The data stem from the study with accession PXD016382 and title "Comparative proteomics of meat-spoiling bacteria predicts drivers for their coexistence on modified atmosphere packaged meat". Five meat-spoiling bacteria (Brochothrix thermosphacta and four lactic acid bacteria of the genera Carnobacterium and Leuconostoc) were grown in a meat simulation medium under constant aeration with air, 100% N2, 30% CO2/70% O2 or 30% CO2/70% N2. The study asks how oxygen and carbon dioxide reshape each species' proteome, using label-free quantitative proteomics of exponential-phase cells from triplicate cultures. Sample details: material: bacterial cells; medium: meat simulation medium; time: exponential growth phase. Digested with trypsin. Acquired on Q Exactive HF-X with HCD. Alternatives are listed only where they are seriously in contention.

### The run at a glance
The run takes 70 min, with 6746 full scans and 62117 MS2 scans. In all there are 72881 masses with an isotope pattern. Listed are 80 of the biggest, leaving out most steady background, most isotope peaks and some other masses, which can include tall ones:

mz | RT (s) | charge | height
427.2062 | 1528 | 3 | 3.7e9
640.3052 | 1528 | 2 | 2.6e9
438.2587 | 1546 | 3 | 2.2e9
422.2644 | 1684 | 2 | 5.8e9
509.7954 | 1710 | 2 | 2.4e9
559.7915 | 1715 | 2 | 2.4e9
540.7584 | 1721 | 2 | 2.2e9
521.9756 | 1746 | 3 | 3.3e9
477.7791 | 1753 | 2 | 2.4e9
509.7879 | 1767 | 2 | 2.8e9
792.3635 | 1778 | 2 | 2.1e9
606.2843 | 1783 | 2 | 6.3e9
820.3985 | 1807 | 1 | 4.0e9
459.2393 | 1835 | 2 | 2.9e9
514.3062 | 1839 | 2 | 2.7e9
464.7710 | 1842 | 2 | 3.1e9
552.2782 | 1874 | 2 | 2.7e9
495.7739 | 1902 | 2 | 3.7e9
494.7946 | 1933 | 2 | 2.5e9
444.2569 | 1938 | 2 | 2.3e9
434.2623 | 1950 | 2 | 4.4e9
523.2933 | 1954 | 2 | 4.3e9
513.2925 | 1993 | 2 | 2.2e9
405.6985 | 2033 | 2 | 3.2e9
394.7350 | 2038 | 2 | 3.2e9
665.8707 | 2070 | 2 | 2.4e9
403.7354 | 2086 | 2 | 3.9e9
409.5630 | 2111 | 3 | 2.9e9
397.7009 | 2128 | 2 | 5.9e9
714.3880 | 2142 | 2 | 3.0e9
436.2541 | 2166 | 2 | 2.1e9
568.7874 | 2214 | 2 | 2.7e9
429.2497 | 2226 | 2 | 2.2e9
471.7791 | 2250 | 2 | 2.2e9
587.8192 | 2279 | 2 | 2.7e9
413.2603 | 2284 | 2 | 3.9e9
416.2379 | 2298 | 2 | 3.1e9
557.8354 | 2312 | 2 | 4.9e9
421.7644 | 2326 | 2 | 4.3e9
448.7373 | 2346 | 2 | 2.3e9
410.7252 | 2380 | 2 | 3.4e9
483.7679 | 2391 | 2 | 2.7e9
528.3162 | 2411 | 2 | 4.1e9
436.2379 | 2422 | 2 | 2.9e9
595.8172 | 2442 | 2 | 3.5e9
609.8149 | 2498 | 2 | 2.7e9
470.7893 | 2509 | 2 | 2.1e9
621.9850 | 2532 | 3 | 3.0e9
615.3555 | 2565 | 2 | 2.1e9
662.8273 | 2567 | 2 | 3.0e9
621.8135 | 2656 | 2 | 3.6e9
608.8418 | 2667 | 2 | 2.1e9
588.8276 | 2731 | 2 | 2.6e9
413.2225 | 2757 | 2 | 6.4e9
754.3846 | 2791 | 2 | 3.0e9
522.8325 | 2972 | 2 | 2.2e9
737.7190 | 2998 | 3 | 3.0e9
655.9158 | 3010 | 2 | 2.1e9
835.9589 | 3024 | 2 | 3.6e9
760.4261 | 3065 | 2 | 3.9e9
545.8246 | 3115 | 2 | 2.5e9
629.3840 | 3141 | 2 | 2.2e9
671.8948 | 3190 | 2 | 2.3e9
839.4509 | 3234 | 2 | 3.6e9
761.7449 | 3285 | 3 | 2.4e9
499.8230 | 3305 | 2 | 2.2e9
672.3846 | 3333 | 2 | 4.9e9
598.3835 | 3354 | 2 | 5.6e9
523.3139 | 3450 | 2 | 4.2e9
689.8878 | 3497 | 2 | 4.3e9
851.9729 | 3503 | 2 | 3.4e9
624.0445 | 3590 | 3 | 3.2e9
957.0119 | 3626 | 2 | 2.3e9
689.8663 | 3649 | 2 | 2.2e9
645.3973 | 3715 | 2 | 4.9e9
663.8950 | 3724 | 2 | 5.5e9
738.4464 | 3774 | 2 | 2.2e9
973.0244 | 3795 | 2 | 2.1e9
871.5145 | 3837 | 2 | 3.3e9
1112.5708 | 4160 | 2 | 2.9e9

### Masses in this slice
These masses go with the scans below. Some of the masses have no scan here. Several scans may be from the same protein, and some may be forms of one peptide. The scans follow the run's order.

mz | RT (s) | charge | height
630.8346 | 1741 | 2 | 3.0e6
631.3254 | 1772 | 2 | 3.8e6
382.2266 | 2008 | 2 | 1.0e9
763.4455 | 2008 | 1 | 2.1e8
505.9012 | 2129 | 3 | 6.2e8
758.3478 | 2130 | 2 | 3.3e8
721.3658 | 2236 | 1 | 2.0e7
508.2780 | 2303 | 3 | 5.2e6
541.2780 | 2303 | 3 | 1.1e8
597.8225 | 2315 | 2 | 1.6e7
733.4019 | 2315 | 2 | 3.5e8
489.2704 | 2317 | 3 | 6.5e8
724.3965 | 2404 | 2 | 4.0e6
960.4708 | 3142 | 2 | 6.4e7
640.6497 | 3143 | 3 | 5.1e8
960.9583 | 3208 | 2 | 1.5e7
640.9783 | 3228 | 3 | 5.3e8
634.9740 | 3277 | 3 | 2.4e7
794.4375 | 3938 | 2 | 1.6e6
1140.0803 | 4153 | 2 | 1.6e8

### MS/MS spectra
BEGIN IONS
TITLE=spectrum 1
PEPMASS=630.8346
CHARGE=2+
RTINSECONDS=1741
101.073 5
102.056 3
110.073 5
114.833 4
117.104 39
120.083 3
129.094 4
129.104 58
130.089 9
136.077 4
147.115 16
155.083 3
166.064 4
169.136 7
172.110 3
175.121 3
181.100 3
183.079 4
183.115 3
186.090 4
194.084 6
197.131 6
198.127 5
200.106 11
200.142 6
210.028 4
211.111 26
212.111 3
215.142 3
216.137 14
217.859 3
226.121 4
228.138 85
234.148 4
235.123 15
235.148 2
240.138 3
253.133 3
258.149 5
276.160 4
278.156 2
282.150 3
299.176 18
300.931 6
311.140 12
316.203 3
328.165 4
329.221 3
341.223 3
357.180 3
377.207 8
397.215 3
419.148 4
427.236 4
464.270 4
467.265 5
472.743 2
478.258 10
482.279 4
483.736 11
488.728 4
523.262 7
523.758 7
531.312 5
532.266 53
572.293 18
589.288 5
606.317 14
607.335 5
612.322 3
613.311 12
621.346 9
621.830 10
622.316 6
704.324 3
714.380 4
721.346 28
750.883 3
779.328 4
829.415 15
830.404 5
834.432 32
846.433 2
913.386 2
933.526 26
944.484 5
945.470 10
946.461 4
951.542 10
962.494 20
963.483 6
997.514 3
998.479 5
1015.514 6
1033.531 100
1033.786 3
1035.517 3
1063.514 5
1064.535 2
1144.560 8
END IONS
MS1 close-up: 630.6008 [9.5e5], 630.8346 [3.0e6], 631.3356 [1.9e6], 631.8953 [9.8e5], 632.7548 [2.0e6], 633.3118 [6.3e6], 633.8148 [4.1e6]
Plausible peptides:
1. VQAQLDQTTEK (very high)
From: Glycerol dehydrogenase (gldA, A0A2R8A444)
Peak labels: 1033.531 y9+, 228.138 b2+, 129.104 y1-H2O+, 834.432 y7+, 721.346 y6+, 211.111 b2-NH3+, 962.494 y8+, 299.176 b3+, 572.293 y10-H2O++, 147.115 y1+, 606.317 y5+, 200.106 internal QA, 478.258 y4+, 621.830 prec-H2O++, 945.470 y8-NH3+, 130.089 y1-NH3+, 377.207 y3+, 1144.560 y10-NH3+, 622.316 prec-NH3++, 200.142 a2+, 1015.514 y9-H2O+, 258.149 y2-H2O+, 589.288 y5-NH3+, 944.484 y8-H2O+, 101.073 imm. Q, 427.236 b4+, 328.165 internal QAQ, 276.160 y2+, 172.110 internal QA-CO, 357.180 internal QLD, 704.324 y6-NH3+, 102.056 imm. E, 282.150 b3-NH3+, 472.743 y8-H2O++

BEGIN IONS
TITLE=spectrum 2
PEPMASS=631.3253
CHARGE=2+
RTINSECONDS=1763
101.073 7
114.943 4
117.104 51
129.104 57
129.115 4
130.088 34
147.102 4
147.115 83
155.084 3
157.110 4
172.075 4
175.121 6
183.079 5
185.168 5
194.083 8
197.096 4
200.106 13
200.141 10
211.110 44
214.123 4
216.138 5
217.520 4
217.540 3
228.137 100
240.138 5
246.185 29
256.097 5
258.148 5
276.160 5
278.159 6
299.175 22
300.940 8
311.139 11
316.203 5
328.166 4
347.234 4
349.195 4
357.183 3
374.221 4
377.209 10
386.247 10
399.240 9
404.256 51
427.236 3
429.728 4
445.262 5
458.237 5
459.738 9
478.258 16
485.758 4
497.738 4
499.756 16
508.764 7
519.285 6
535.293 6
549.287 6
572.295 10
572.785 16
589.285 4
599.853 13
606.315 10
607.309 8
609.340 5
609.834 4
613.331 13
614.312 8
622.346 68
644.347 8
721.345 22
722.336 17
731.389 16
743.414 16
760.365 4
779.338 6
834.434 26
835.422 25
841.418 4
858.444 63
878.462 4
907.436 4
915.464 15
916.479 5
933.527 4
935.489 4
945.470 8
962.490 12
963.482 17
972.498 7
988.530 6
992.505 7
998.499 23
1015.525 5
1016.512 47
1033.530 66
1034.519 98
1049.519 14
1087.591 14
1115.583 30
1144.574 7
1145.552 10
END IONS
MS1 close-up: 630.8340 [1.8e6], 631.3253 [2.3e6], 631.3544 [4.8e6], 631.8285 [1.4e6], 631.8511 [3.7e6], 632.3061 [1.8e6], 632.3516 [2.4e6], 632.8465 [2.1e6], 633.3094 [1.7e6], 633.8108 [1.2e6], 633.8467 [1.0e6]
Plausible peptides:
1. VQAQ(+0.98)LDQTTEK (low)
2. VQAQLDQ(+0.98)TTEK (very low)
3. VQAQLDQTTEK at M+1 (very low)
From: Glycerol dehydrogenase (gldA, A0A2R8A444)
Peak labels, taking the likeliest candidate: 228.137 b2+, 1034.519 y9+, 147.115 y1+, 129.104 y1-H2O+, 1016.512 y9-H2O+, 211.110 b2-NH3+, 130.088 y1-NH3+, 834.434 y7+, 721.345 y6+, 299.175 b3+, 963.482 y8+, 572.785 y10-H2O++, 478.258 y4+, 606.315 y5+, 377.209 y3+, 1145.552 y10-NH3+, 200.141 a2+, 945.470 y8-H2O+, 1144.574 y10-H2O+, 101.073 imm. Q, 276.160 y2+, 258.148 y2-H2O+, 589.285 y5-NH3+, 357.183 internal LDQ

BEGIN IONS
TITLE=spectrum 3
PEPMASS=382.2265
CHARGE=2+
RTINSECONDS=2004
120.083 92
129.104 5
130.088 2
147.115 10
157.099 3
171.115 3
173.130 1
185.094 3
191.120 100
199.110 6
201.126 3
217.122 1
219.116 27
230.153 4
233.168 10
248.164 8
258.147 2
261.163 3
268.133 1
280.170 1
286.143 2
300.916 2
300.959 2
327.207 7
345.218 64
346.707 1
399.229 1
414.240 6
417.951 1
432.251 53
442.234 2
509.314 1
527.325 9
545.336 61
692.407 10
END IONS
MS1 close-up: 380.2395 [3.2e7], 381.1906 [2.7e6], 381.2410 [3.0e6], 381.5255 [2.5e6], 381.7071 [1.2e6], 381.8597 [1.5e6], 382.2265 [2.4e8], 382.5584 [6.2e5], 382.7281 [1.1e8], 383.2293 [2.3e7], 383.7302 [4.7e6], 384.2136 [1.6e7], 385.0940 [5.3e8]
Plausible peptides:
1. AFISPTK (very high)
From: Glycerol dehydrogenase (gldA, A0A2R8A444)
Peak labels: 191.120 a2+, 120.083 imm. F, 345.218 y3+, 545.336 y5+, 432.251 y4+, 219.116 b2+, 147.115 y1+, 233.168 internal FI-CO, 692.407 y6+, 527.325 y5-H2O+, 248.164 y2+, 327.207 y3-H2O+, 414.240 y4-H2O+, 199.110 internal PT, 129.104 y1-H2O+, 230.153 y2-H2O+, 201.126 internal IS, 261.163 internal FI, 185.094 internal SP, 157.099 internal SP-CO, 171.115 internal PT-CO, 130.088 y1-NH3+, 286.143 internal SPT, 173.130 internal IS-CO, 346.707 y6++, 268.133 internal SPT-H2O, 399.229 internal ISPT

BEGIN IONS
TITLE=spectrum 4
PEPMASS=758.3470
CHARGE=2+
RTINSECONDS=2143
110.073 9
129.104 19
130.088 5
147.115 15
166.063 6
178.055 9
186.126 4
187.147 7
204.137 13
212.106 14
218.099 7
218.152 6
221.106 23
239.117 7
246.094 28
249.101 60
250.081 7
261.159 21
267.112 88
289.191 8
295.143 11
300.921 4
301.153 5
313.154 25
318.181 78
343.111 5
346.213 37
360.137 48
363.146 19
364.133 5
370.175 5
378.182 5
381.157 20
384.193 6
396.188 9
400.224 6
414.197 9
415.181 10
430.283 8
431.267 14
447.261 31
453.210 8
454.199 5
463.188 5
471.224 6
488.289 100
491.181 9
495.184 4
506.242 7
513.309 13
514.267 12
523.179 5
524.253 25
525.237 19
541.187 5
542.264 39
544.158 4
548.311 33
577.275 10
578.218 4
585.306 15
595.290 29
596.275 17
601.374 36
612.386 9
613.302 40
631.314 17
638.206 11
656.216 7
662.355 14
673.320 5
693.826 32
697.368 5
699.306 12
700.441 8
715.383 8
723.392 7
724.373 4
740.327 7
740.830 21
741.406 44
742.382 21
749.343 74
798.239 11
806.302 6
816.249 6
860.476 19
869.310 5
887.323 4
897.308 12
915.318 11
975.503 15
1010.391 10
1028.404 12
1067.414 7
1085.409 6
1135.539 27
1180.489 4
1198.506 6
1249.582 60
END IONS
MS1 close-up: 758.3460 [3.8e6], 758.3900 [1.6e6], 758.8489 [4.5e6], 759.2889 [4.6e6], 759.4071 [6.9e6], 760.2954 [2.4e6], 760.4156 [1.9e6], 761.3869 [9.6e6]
Plausible peptides:
1. EHNC(+57.02)DC(+57.02)VIGLGGGK (very high)
From: Glycerol dehydrogenase (gldA, A0A2R8A444)
Peak labels: 488.289 y6+, 267.112 b2+, 318.181 y4+, 749.343 prec-H2O++, 249.101 b2-H2O+, 1249.582 y12+, 601.374 y7+, 693.826 y13++, 1135.539 y11+, 261.159 y3+, 381.157 b3+, 363.146 b3-H2O+, 129.104 y1-H2O+, 860.476 y9+, 975.503 y10+, 147.115 y1+, 431.267 y5+, 204.137 y2+, 897.308 b7-H2O+, 1028.404 b8+, 915.318 b7+, 638.206 b5-H2O+, 798.239 b6-H2O+, 1010.391 b8-H2O+, 110.073 imm. H, 700.441 y8+, 656.216 b5+, 239.117 a2+, 1067.414 b9-H2O+, 1198.506 b10+, 816.249 b6+, 523.179 b4-H2O+, 130.088 y1-NH3+, 301.153 y4-NH3+, 541.187 b4+, 364.133 b3-NH3+, 186.126 y2-H2O+, 887.323 a7+

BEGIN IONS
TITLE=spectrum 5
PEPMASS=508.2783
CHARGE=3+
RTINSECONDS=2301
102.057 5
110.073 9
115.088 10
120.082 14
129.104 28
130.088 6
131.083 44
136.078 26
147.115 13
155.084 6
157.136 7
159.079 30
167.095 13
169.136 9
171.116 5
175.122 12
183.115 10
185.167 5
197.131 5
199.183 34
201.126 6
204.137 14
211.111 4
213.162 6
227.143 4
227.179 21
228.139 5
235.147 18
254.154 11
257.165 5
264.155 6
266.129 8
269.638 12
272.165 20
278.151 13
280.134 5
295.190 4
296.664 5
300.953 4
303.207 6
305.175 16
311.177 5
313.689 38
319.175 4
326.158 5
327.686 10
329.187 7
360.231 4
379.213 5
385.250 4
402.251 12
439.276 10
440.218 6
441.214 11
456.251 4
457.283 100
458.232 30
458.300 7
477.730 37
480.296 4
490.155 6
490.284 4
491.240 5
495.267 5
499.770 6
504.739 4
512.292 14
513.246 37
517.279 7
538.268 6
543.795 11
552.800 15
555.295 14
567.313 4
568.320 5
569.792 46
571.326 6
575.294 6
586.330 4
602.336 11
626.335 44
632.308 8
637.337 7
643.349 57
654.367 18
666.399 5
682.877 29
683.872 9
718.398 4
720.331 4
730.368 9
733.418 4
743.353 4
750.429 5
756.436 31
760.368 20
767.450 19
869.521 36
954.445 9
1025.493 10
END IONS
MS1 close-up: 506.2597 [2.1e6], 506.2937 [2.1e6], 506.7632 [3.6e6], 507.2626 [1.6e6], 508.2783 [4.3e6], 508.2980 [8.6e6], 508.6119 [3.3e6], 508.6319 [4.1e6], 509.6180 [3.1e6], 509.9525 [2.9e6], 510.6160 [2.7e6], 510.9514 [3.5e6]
Plausible peptides:
1. SALLIAH(+57.02)QDDINR (high)
From: Glycerol dehydrogenase (gldA, A0A2R8A444)
Peak labels: 569.792 y9++, 626.335 y10++, 131.083 a2+, 513.246 y8++, 477.730 y7++, 159.079 b2+, 682.877 y11++, 760.368 y6+, 272.165 b3+, 402.251 y3+, 175.122 y1+, 254.154 b3-H2O+, 1025.493 y8+, 110.073 imm. H, 954.445 y7+, 632.308 y5+, 517.279 y4+, 379.213 internal IAH(+57.02), 495.267 b9-NH3++, 504.739 y8-NH3++, 718.398 y12++, 385.250 b4+

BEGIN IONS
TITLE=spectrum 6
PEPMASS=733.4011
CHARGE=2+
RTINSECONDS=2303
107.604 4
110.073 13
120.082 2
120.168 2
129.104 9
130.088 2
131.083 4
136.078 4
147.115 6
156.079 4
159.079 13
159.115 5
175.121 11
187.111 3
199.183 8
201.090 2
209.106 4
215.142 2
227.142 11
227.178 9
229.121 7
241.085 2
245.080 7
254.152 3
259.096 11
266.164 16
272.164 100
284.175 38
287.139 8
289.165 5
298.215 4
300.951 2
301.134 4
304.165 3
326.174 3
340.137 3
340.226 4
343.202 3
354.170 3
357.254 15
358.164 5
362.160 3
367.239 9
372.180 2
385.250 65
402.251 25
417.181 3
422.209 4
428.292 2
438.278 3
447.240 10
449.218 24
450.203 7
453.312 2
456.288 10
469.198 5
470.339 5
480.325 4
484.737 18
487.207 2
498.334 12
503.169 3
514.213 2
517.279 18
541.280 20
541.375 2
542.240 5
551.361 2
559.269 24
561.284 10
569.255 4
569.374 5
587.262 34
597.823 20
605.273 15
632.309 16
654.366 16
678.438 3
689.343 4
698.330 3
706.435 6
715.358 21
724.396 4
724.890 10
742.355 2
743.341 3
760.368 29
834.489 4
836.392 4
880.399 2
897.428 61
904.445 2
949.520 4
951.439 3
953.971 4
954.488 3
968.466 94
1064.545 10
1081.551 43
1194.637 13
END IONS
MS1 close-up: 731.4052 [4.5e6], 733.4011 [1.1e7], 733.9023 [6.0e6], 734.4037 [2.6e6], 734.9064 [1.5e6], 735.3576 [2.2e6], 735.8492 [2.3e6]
Relative to scan 5, the neutral mass is about 57.03 Da lighter. The peaks in common include that scan's b2+, b3+, b4+, y1+, y3+, y4+, y5+ and y6+. Shifted by that mass, divided by the ion's charge: that scan's y7+ to 897.428, y7++ to 449.218, y8+ to 968.466, y8++ to 484.737, y9++ to 541.280.
Plausible peptides:
1. SALLIAHQDDINR (very high)
From: Glycerol dehydrogenase (gldA, A0A2R8A444)
Peak labels: 272.164 b3+, 968.466 y8+, 385.250 b4+, 897.428 y7+, 1081.551 y9+, 760.368 y6+, 402.251 y3+, 449.218 y7++, 541.280 y9++, 597.823 y10++, 517.279 y4+, 484.737 y8++, 632.309 y5+, 654.366 y11++, 357.254 a4+, 1194.637 y10+, 110.073 imm. H, 159.079 b2+, 498.334 b5+, 175.121 y1+, 724.890 prec-NH3++, 1064.545 b10+, 227.178 internal LL, 367.239 b4-H2O+, 199.183 internal LL-CO, 229.121 internal DI, 706.435 b7+, 569.374 b6+, 289.165 y2+, 470.339 a5+, 131.083 a2+, 724.396 prec-H2O++, 480.325 b5-H2O+, 949.520 b9+, 209.106 internal AH, 298.215 internal ALL, 834.489 b8+, 951.439 y8-NH3+, 743.341 y6-NH3+, 254.152 b3-H2O+, 678.438 a7+, 541.375 a6+, 880.399 y7-NH3+, 742.355 y6-H2O+, 551.361 b6-H2O+

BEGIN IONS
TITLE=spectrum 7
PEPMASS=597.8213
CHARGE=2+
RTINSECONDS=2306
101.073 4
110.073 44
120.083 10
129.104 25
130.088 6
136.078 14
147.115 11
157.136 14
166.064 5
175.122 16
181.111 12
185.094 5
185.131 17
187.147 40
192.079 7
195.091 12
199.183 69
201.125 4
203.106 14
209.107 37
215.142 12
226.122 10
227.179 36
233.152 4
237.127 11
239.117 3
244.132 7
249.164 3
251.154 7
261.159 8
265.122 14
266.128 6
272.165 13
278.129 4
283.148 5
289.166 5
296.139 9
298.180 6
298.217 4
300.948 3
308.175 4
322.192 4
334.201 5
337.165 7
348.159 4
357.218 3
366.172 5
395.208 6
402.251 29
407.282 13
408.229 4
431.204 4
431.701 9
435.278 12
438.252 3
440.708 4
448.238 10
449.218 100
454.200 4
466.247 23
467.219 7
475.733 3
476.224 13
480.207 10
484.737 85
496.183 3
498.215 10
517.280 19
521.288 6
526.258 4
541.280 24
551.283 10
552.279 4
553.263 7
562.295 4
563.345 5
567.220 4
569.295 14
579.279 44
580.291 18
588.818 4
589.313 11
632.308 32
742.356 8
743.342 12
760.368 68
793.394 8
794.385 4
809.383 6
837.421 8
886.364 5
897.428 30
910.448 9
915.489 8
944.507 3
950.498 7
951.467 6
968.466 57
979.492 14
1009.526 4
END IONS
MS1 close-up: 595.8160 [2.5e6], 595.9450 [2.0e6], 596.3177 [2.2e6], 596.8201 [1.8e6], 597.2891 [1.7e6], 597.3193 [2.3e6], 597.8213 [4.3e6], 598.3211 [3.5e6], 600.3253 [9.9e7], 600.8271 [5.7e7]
Against scan 6, the neutral mass is about 271.16 Da lighter. The two peak together, so the shorter may have broken off the longer in the ion source. Shared peaks include scan 6's y4+, y5+, y6+, y7+, y7++, y8+, y8++ and y9++. Shifted by that mass: scan 6's b5+ to 227.179 (b2+ here), b6+ to 298.217 (b3+ here), b7+ to 435.278 (b4+ here), b10+ to 793.394 (b7+ here).
Plausible peptides:
1. LIAHQDDINR (very high)
From: Glycerol dehydrogenase (gldA, A0A2R8A444)
Peak labels: 449.218 y7++, 484.737 y8++, 199.183 a2+, 760.368 y6+, 968.466 y8+, 110.073 imm. H, 209.107 internal AH, 227.179 b2+, 632.308 y5+, 897.428 y7+, 402.251 y3+, 541.280 y9++, 517.280 y4+, 185.131 internal IA, 175.122 y1+, 157.136 internal IA-CO, 407.282 a4+, 476.224 y8-NH3++, 181.111 internal AH-CO, 743.342 y6-NH3+, 435.278 b4+, 589.313 prec-NH3++, 793.394 b7+, 742.356 y6-H2O+, 337.165 internal AHQ, 266.128 internal HQ, 289.166 y2+, 322.192 internal IAH, 588.818 prec-H2O++, 298.217 b3+, 101.073 imm. Q, 440.708 y7-NH3++, 496.183 internal HQDD, 475.733 y8-H2O++

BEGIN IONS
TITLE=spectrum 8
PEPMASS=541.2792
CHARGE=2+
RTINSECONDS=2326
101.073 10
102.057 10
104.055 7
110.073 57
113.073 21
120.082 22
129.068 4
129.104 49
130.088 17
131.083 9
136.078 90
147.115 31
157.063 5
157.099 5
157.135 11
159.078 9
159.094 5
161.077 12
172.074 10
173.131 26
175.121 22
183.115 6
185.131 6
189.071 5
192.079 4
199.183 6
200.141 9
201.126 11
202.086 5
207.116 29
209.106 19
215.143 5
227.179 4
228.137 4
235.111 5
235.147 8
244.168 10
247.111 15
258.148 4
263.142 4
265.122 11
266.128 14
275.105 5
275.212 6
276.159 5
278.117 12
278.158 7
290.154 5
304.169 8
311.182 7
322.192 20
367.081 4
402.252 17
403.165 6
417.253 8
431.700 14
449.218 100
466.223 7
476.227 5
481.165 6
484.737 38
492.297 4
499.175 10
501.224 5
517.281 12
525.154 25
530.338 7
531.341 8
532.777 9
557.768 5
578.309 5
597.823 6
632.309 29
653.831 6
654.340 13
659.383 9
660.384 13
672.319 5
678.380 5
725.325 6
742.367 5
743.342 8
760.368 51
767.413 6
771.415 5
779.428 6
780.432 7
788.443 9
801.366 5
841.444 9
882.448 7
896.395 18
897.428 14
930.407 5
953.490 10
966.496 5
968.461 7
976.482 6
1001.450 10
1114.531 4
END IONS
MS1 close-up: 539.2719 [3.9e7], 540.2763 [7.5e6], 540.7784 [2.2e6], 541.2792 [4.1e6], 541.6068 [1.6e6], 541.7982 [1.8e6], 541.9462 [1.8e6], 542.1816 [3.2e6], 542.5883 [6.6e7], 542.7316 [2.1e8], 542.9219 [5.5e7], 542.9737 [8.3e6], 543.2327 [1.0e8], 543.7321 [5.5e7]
Relative to scan 7, the neutral mass is about 113.08 Da lighter. Shared peaks include that scan's y3+, y4+, y5+, y6+, y7+, y7++, y8+ and y8++. Shifted by that mass: that scan's b3+ to 185.131 (b2+ here), b4+ to 322.192 (b3+ here).
Plausible peptides:
1. IAHQDDINR (very high)
From: Glycerol dehydrogenase (gldA, A0A2R8A444)
Peak labels: 449.218 y7++, 110.073 imm. H, 760.368 y6+, 484.737 y8++, 632.309 y5+, 175.121 y1+, 322.192 b3+, 402.252 y3+, 897.428 y7+, 517.281 y4+, 157.135 a2+, 101.073 imm. Q, 743.342 y6-NH3+, 968.461 y8+, 185.131 b2+, 476.227 y8-NH3++

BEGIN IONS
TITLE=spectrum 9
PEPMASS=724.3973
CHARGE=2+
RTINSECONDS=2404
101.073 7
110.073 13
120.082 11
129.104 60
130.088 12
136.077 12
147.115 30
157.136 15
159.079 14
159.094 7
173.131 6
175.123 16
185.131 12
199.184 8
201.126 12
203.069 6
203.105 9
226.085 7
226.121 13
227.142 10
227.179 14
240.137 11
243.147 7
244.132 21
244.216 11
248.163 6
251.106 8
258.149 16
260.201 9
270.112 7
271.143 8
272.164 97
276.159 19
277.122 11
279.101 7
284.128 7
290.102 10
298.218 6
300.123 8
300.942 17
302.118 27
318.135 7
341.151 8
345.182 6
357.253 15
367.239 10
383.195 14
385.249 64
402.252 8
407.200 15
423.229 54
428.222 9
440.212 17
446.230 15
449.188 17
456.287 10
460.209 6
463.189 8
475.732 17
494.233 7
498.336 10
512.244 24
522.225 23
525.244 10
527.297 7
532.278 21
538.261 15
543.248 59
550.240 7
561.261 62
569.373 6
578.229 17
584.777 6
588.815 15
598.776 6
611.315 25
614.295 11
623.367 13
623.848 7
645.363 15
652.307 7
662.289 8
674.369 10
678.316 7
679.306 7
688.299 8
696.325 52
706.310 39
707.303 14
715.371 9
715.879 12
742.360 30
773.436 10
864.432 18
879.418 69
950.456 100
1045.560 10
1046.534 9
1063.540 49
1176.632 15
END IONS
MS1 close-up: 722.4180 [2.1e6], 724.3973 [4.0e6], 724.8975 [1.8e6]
Plausible peptides:
1. SALLIAHQD(-18.01)DINR (low)
2. SALLIAHQDD(-18.01)INR (low)
Localization is not certain.
From: Glycerol dehydrogenase (gldA, A0A2R8A444)
Peak labels, taking the likeliest candidate: 950.456 y8+, 272.164 b3+, 879.418 y7+, 385.249 b4+, 1063.540 y9+, 742.360 y6+, 532.278 y9++, 440.212 y7++, 475.732 y8++, 175.123 y1+, 645.363 y11++, 1176.632 y10+, 588.815 y10++, 357.253 a4+, 159.079 b2+, 110.073 imm. H, 715.879 prec-NH3++, 614.295 y5+, 498.336 b5+, 367.239 b4-H2O+, 1046.534 b10+, 402.252 y3+, 101.073 imm. Q, 569.373 b6+, 298.218 internal ALL

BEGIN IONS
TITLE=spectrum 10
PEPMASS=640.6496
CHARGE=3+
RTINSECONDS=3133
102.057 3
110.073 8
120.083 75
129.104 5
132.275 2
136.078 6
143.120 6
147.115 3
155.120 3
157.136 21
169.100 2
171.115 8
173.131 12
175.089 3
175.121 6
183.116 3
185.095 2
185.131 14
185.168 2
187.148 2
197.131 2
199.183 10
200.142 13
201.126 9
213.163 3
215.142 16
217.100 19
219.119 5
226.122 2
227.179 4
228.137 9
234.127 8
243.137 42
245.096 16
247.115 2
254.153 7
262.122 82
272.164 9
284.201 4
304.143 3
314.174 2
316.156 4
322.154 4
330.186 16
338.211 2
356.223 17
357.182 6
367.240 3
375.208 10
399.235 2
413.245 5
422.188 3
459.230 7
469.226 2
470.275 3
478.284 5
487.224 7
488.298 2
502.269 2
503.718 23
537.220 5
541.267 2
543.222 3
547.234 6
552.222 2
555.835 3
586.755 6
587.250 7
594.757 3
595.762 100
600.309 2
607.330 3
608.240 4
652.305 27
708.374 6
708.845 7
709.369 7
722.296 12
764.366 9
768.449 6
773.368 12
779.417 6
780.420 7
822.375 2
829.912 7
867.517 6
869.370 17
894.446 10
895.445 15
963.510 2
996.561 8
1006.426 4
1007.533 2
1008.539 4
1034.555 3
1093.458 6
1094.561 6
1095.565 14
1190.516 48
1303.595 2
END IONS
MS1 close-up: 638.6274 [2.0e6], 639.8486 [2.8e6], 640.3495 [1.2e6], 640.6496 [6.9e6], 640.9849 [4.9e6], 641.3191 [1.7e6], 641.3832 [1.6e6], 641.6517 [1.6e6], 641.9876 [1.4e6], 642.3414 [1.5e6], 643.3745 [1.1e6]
Plausible peptides:
1. FNIEIIPSHFNGEC(+57.02)SR (very high)
From: Glycerol dehydrogenase (gldA, A0A2R8A444)
Peak labels: 595.762 y10++, 262.122 b2+, 120.083 imm. F, 1190.516 y10+, 243.137 internal IE, 652.305 y11++, 503.718 y8++, 356.223 internal IEI, 869.370 y7+, 215.142 internal IE-CO, 245.096 b2-NH3+, 200.142 internal NI-CO, 722.296 y6+, 773.368 y13++, 199.183 internal II-CO, 375.208 b3+, 228.137 internal NI, 764.366 y13-H2O++, 110.073 imm. H, 234.127 a2+, 829.912 y14++, 708.845 y12++, 587.250 y10-NH3++, 487.224 b4-NH3+, 547.234 y9++, 357.182 internal NIE, 175.121 y1+, 1093.458 y9+, 586.755 y10-H2O++, 1006.426 y8+, 227.179 internal II, 322.154 internal PSH, 1034.555 b9-NH3+, 422.188 y3+, 304.143 internal PSH-H2O, 102.057 imm. E, 469.226 internal PSHF, 1303.595 y11+, 185.095 internal PS, 600.309 b5-NH3+, 338.211 internal IEI-H2O
Likely also present: ALSLDATEGFVR, 2+, precursor 639.85. Ions: 185.131 b2+, 272.164 b3+, 478.284 y4+, 607.330 y5+, 708.374 y6+, 779.417 y7+, 894.446 y8+, 1007.533 y9+, 1094.561 y10+

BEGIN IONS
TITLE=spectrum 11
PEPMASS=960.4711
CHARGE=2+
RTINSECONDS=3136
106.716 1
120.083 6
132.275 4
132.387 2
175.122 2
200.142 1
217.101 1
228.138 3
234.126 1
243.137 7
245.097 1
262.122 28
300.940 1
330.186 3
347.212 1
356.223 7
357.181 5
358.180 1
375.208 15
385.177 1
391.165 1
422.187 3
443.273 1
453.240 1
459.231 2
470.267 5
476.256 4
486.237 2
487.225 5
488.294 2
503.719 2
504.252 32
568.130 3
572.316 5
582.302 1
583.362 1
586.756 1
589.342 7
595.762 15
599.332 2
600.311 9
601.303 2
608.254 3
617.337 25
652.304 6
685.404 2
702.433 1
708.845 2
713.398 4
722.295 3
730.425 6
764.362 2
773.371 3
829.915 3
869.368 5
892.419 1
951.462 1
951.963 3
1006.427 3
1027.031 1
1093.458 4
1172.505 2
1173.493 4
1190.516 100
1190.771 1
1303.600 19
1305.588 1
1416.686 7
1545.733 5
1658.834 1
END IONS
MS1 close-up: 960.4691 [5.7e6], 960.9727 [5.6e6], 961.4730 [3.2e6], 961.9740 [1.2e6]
Same neutral mass as scan 10, in a different charge state and at about the same time. Recurring here: that scan's y9+, y10+, y10++, y11+, y11++, y12++, y13++ and y14++.
Plausible peptides:
1. FNIEIIPSHFNGEC(+57.02)SR (very high)
From: Glycerol dehydrogenase (gldA, A0A2R8A444)
Peak labels: 1190.516 y10+, 504.252 b4+, 262.122 b2+, 617.337 b5+, 1303.600 y11+, 595.762 y10++, 375.208 b3+, 600.311 b5-NH3+, 1416.686 y12+, 356.223 internal IEI, 589.342 a5+, 243.137 internal IE, 652.304 y11++, 730.425 b6+, 120.083 imm. F, 470.267 internal NIEI, 357.181 internal NIE, 1545.733 y13+, 487.225 b4-NH3+, 869.368 y7+, 1093.458 y9+, 1173.493 y10-NH3+, 713.398 b6-NH3+, 476.256 a4+, 1006.427 y8+, 722.295 y6+, 228.138 internal NI, 829.915 y14++, 773.371 y13++, 422.187 y3+, 608.254 y5+, 951.963 prec-NH3++, 599.332 b5-H2O+, 486.237 b4-H2O+, 708.845 y12++, 1172.505 y10-H2O+, 503.719 y8++, 175.122 y1+, 764.362 y13-H2O++, 245.097 b2-NH3+, 234.126 a2+, 347.212 a3+, 951.462 prec-H2O++, 358.180 b3-NH3+, 200.142 internal NI-CO, 586.756 y10-H2O++

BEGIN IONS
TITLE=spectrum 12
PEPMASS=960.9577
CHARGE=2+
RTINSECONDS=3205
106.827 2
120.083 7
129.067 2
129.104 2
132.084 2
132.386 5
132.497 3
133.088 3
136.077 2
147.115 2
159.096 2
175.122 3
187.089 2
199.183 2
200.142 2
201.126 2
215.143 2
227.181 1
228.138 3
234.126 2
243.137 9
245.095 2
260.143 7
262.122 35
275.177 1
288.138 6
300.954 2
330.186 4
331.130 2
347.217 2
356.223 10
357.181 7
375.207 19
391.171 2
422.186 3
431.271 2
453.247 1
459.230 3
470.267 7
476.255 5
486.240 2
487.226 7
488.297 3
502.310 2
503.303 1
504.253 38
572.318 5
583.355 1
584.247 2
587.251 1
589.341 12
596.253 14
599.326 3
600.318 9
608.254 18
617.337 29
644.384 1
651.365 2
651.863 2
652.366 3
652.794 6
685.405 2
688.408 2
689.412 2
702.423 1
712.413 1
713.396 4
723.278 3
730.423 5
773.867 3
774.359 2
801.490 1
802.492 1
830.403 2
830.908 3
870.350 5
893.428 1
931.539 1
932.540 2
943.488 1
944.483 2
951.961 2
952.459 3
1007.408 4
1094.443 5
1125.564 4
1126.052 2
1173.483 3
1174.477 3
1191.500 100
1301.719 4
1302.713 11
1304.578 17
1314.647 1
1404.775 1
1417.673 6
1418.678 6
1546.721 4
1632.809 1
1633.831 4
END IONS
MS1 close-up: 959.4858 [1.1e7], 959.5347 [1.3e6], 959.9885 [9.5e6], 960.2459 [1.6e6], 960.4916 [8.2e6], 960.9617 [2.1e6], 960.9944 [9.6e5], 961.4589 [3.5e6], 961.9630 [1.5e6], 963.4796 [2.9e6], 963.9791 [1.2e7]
Compared with scan 11, this peptide measures about 0.97 Da heavier. The peaks in common include that scan's b2+, b3+, b4+, b5+, b6+, y1+, y3+ and y5+. Shifted by that mass: scan 11's y6+ to 723.278, y7+ to 870.350, y8+ to 1007.408, y9+ to 1094.443, y10+ to 1191.500.
Plausible peptides:
1. FNIEIIPSHFN(+0.98)GEC(+57.02)SR (very high)
From: Glycerol dehydrogenase (gldA, A0A2R8A444)
Peak labels: 1191.500 y10+, 504.253 b4+, 262.122 b2+, 617.337 b5+, 375.207 b3+, 608.254 y5+, 1304.578 y11+, 596.253 y10++, 589.341 a5+, 356.223 internal IEI, 600.318 b5-NH3+, 243.137 internal IE, 120.083 imm. F, 470.267 internal NIEI, 487.226 b4-NH3+, 357.181 internal NIE, 1418.678 y12+ isotope, 1417.673 y12+, 652.794 y11++, 730.423 b6+, 870.350 y7+, 1094.443 y9+, 476.255 a4+, 1546.721 y13+, 713.396 b6-NH3+, 1007.408 y8+, 723.278 y6+, 422.186 y3+, 599.326 b5-H2O+, 1174.477 y10-NH3+, 228.138 internal NI, 952.459 prec-NH3++, 1173.483 y10-H2O+, 773.867 y13++, 175.122 y1+, 830.908 y14++ isotope, 486.240 b4-H2O+, 830.403 y14++, 200.142 internal NI-CO, 951.961 prec-H2O++, 215.143 internal IE-CO, 234.126 a2+, 245.095 b2-NH3+, 347.217 a3+, 702.423 a6+, 712.413 b6-H2O+, 587.251 y10-H2O++

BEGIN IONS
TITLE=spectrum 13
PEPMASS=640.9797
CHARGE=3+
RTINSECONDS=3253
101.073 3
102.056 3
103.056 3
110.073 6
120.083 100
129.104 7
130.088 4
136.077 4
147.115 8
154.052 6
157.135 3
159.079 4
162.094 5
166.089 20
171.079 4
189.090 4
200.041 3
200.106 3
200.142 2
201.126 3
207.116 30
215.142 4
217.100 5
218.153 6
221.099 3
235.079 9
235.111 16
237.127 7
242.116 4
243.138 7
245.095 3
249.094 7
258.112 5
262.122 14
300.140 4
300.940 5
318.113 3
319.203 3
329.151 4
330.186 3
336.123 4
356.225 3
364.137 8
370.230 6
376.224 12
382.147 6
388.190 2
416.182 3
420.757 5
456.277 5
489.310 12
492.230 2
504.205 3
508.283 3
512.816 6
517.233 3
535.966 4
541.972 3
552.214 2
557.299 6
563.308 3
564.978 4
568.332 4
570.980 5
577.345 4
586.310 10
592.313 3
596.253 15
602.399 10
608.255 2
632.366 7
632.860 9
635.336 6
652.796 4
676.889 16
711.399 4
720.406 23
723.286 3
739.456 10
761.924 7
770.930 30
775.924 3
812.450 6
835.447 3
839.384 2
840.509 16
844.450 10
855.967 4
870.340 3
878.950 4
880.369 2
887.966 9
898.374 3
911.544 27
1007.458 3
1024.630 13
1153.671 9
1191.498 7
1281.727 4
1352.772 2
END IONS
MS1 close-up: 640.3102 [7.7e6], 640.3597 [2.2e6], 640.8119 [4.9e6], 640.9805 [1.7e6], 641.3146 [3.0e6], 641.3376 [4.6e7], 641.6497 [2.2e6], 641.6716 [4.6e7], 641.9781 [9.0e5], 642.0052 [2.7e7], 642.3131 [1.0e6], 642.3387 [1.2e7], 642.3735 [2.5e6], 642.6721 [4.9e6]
Plausible peptides:
1. FNIEIIPSHFN(+0.98)GEC(+57.02)SR (low)
From: Glycerol dehydrogenase (gldA, A0A2R8A444), if the peptide is right
Peak labels: 120.083 imm. F, 596.253 y10++, 262.122 b2+, 1191.498 y10+, 110.073 imm. H, 652.796 y11++, 723.286 y6+, 870.340 y7+, 102.056 imm. E, 356.225 internal IEI, 245.095 b2-NH3+, 504.205 y8++, 608.255 y5+

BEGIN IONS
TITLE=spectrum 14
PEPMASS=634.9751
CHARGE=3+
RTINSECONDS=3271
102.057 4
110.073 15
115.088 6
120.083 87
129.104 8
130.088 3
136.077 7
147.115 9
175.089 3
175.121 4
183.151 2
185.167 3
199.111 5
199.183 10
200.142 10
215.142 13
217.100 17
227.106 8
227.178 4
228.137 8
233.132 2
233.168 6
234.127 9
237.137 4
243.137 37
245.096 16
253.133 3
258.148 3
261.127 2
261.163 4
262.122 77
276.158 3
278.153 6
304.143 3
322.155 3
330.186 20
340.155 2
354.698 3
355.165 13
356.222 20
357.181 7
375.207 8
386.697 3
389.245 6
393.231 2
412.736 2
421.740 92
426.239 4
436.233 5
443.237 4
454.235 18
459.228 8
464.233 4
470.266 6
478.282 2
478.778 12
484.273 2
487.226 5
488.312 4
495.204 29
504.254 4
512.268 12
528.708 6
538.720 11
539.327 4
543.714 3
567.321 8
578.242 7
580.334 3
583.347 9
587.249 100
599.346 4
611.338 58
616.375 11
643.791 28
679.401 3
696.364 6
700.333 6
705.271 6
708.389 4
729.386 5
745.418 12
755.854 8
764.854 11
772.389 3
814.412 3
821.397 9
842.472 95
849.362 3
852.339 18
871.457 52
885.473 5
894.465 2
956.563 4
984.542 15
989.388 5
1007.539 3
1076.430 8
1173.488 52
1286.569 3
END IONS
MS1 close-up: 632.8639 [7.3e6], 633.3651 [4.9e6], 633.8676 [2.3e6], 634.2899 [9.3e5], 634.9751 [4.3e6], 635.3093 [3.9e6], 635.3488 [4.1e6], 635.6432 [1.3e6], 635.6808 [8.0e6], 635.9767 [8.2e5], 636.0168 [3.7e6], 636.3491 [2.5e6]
Relative to scan 10, this peptide measures about 17.02 Da lighter. Recurring here: scan 10's b2+, b3+ and y1+. Shifted by that mass, divided by the ion's charge: that scan's y6+ to 705.271, y7+ to 852.339, y8++ to 495.204, y9+ to 1076.430, y9++ to 538.720.
Plausible peptides:
1. FNIEIIPSHFN(-17.03)GEC(+57.02)SR (moderate)
From: Glycerol dehydrogenase (gldA, A0A2R8A444), if the peptide is right
Peak labels: 587.249 y10++, 120.083 imm. F, 262.122 b2+, 1173.488 y10+, 243.137 internal IE, 495.204 y8++, 643.791 y11++, 356.222 internal IEI, 852.339 y7+, 245.096 b2-NH3+, 110.073 imm. H, 215.142 internal IE-CO, 764.854 y13++, 538.720 y9++, 199.183 internal II-CO, 200.142 internal NI-CO, 821.397 y14++, 234.127 a2+, 1076.430 y9+, 228.137 internal NI, 755.854 y13-H2O++, 375.207 b3+, 357.181 internal NIE, 578.242 y10-H2O++, 705.271 y6+, 470.266 internal NIEI, 700.333 y12++, 487.226 b4-NH3+, 227.178 internal II, 504.254 b4+, 102.057 imm. E, 175.121 y1+, 322.155 internal PSH, 304.143 internal PSH-H2O, 1286.569 y11+

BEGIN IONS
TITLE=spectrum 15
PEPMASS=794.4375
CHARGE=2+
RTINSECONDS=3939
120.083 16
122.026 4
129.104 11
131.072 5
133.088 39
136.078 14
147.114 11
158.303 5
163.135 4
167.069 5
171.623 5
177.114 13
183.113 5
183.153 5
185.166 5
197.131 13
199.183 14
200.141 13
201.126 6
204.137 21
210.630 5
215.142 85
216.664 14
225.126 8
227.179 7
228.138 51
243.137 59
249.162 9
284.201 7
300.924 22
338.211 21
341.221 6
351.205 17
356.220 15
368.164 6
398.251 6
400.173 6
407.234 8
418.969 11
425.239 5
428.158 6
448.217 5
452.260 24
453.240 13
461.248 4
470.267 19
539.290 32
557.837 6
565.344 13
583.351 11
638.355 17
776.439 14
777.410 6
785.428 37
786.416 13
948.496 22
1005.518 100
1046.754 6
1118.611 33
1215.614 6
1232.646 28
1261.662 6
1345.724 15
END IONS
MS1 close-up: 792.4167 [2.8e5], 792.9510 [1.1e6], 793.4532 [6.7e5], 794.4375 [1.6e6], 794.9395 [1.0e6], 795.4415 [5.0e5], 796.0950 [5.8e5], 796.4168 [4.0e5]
Plausible peptides:
1. EILNLGYFVSTFGK (very high)
From: Glycerol dehydrogenase (gldA, A0A2R8A444)
Peak labels: 1005.518 y9+, 215.142 a2+, 243.137 b2+, 228.138 internal LN, 785.428 y7+, 1118.611 y10+, 539.290 y5+, 1232.646 y11+, 452.260 y4+, 948.496 y8+, 338.211 b3-H2O+, 204.137 y2+, 470.267 b4+, 638.355 y6+, 351.205 y3+, 120.083 imm. F, 356.220 b3+, 1345.724 y12+, 136.078 imm. Y, 199.183 internal IL-CO, 565.344 b5-H2O+, 200.141 internal LN-CO, 453.240 b4-NH3+, 786.416 b7-NH3+, 583.351 b5+, 129.104 y1-H2O+, 147.114 y1+, 225.126 b2-H2O+, 227.179 internal IL, 1215.614 y11-NH3+, 341.221 internal ILN, 368.164 internal GYF

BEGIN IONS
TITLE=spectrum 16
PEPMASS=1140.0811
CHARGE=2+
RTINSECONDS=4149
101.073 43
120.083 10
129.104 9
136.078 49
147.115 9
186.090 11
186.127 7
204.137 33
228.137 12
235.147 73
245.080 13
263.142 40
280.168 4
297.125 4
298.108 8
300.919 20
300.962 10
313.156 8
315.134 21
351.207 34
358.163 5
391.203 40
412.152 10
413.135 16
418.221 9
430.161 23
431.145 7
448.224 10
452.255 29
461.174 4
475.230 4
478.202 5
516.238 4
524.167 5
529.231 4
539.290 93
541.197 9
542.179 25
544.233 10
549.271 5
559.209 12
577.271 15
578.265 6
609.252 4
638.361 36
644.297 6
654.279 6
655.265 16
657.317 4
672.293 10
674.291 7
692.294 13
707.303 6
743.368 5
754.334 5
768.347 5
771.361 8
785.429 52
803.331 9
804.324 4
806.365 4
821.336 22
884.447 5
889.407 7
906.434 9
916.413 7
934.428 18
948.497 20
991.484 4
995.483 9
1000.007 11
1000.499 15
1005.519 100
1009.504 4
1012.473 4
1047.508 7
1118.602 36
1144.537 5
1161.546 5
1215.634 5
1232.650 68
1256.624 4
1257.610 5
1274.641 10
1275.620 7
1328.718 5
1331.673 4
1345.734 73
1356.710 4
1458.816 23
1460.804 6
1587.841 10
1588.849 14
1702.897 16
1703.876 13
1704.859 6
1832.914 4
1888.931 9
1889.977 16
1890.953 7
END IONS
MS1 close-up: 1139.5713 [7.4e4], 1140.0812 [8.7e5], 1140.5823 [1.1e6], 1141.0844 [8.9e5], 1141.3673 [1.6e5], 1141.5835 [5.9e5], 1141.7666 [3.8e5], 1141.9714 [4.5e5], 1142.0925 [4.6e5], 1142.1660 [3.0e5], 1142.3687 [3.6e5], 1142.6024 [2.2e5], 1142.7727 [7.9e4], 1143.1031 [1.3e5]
Against scan 15, this peptide measures about 691.29 Da heavier. The peaks in common include that scan's y5+, y6+, y7+, y8+, y9+, y10+, y11+ and y12+. Shifted by that mass: scan 15's b2+ to 934.428 (b8+ here), b3+ to 1047.508 (b9+ here), b4+ to 1161.546 (b10+ here), b5+ to 1274.641 (b11+ here).
Plausible peptides:
1. YVQGEDEILNLGYFVSTFGK (very high)
From: Glycerol dehydrogenase (gldA, A0A2R8A444)
Peak labels: 1005.519 y9+, 539.290 y5+, 1345.734 y12+, 235.147 a2+, 1232.650 y11+, 785.429 y7+, 136.078 imm. Y, 101.073 imm. Q, 263.142 b2+, 391.203 b3+, 638.361 y6+, 1118.602 y10+, 351.207 y3+, 204.137 y2+, 452.255 y4+, 1458.816 y13+, 430.161 internal QGED, 821.336 b7+, 315.134 internal QGE, 948.497 y8+, 934.428 b8+, 1702.897 y15+, 1000.499 y18-NH3++, 577.271 b5+, 692.294 b6+, 245.080 internal ED, 228.137 internal VQ, 1000.007 y18-H2O++, 186.090 internal QG, 448.224 b4+, 1274.641 b11+, 120.083 imm. F, 803.331 b7-H2O+, 147.115 y1+, 129.104 y1-H2O+, 906.434 a8+, 1047.508 b9+, 186.127 y2-H2O+, 431.145 internal GEDE, 916.413 b8-H2O+, 674.291 b6-H2O+, 549.271 a5+, 1215.634 y11-NH3+, 1257.610 b11-NH3+, 1144.537 b10-NH3+, 358.163 internal DEI, 1328.718 y12-NH3+, 1161.546 b10+, 804.324 b7-NH3+, 297.125 internal QGE-H2O, 1331.673 b12+, 1256.624 b11-H2O+

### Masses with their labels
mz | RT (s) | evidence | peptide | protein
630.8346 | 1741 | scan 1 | VQAQLDQTTEK | gldA
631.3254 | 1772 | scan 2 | VQAQ(+0.98)LDQTTEK (modification uncertain) | gldA
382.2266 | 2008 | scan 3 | AFISPTK | gldA
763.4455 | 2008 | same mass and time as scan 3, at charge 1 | AFISPTK | gldA
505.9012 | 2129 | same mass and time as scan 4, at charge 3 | EHNC(+57.02)DC(+57.02)VIGLGGGK | gldA
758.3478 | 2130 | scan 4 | EHNC(+57.02)DC(+57.02)VIGLGGGK | gldA
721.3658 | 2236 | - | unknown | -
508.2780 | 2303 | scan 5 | SALLIAH(+57.02)QDDINR | gldA
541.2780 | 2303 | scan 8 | IAHQDDINR | gldA
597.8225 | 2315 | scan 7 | LIAHQDDINR | gldA
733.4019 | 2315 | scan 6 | SALLIAHQDDINR | gldA
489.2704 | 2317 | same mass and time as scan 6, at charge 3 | SALLIAHQDDINR | gldA
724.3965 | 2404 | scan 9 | SALLIAHQD(-18.01)DINR (site uncertain) | gldA
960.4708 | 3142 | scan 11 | FNIEIIPSHFNGEC(+57.02)SR | gldA
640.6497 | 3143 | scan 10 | FNIEIIPSHFNGEC(+57.02)SR | gldA
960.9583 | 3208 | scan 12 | FNIEIIPSHFN(+0.98)GEC(+57.02)SR | gldA
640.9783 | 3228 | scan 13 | FNIEIIPSHFN(+0.98)GEC(+57.02)SR (only a guess) | gldA, if the peptide is right
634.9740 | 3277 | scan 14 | FNIEIIPSHFN(-17.03)GEC(+57.02)SR (uncertain) | gldA, if the peptide is right
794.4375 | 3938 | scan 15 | EILNLGYFVSTFGK | gldA
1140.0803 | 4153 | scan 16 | YVQGEDEILNLGYFVSTFGK | gldA

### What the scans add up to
- Scans 1, 2, 3, 4, 5, 6, 7, 8, 9, 10, 11, 12, 15 and 16: 9 peptides of Glycerol dehydrogenase (gldA, A0A2R8A444). These scans cover residues 4-70 and 82-95 of its 376 residues. Scans 13 and 14 may belong here too.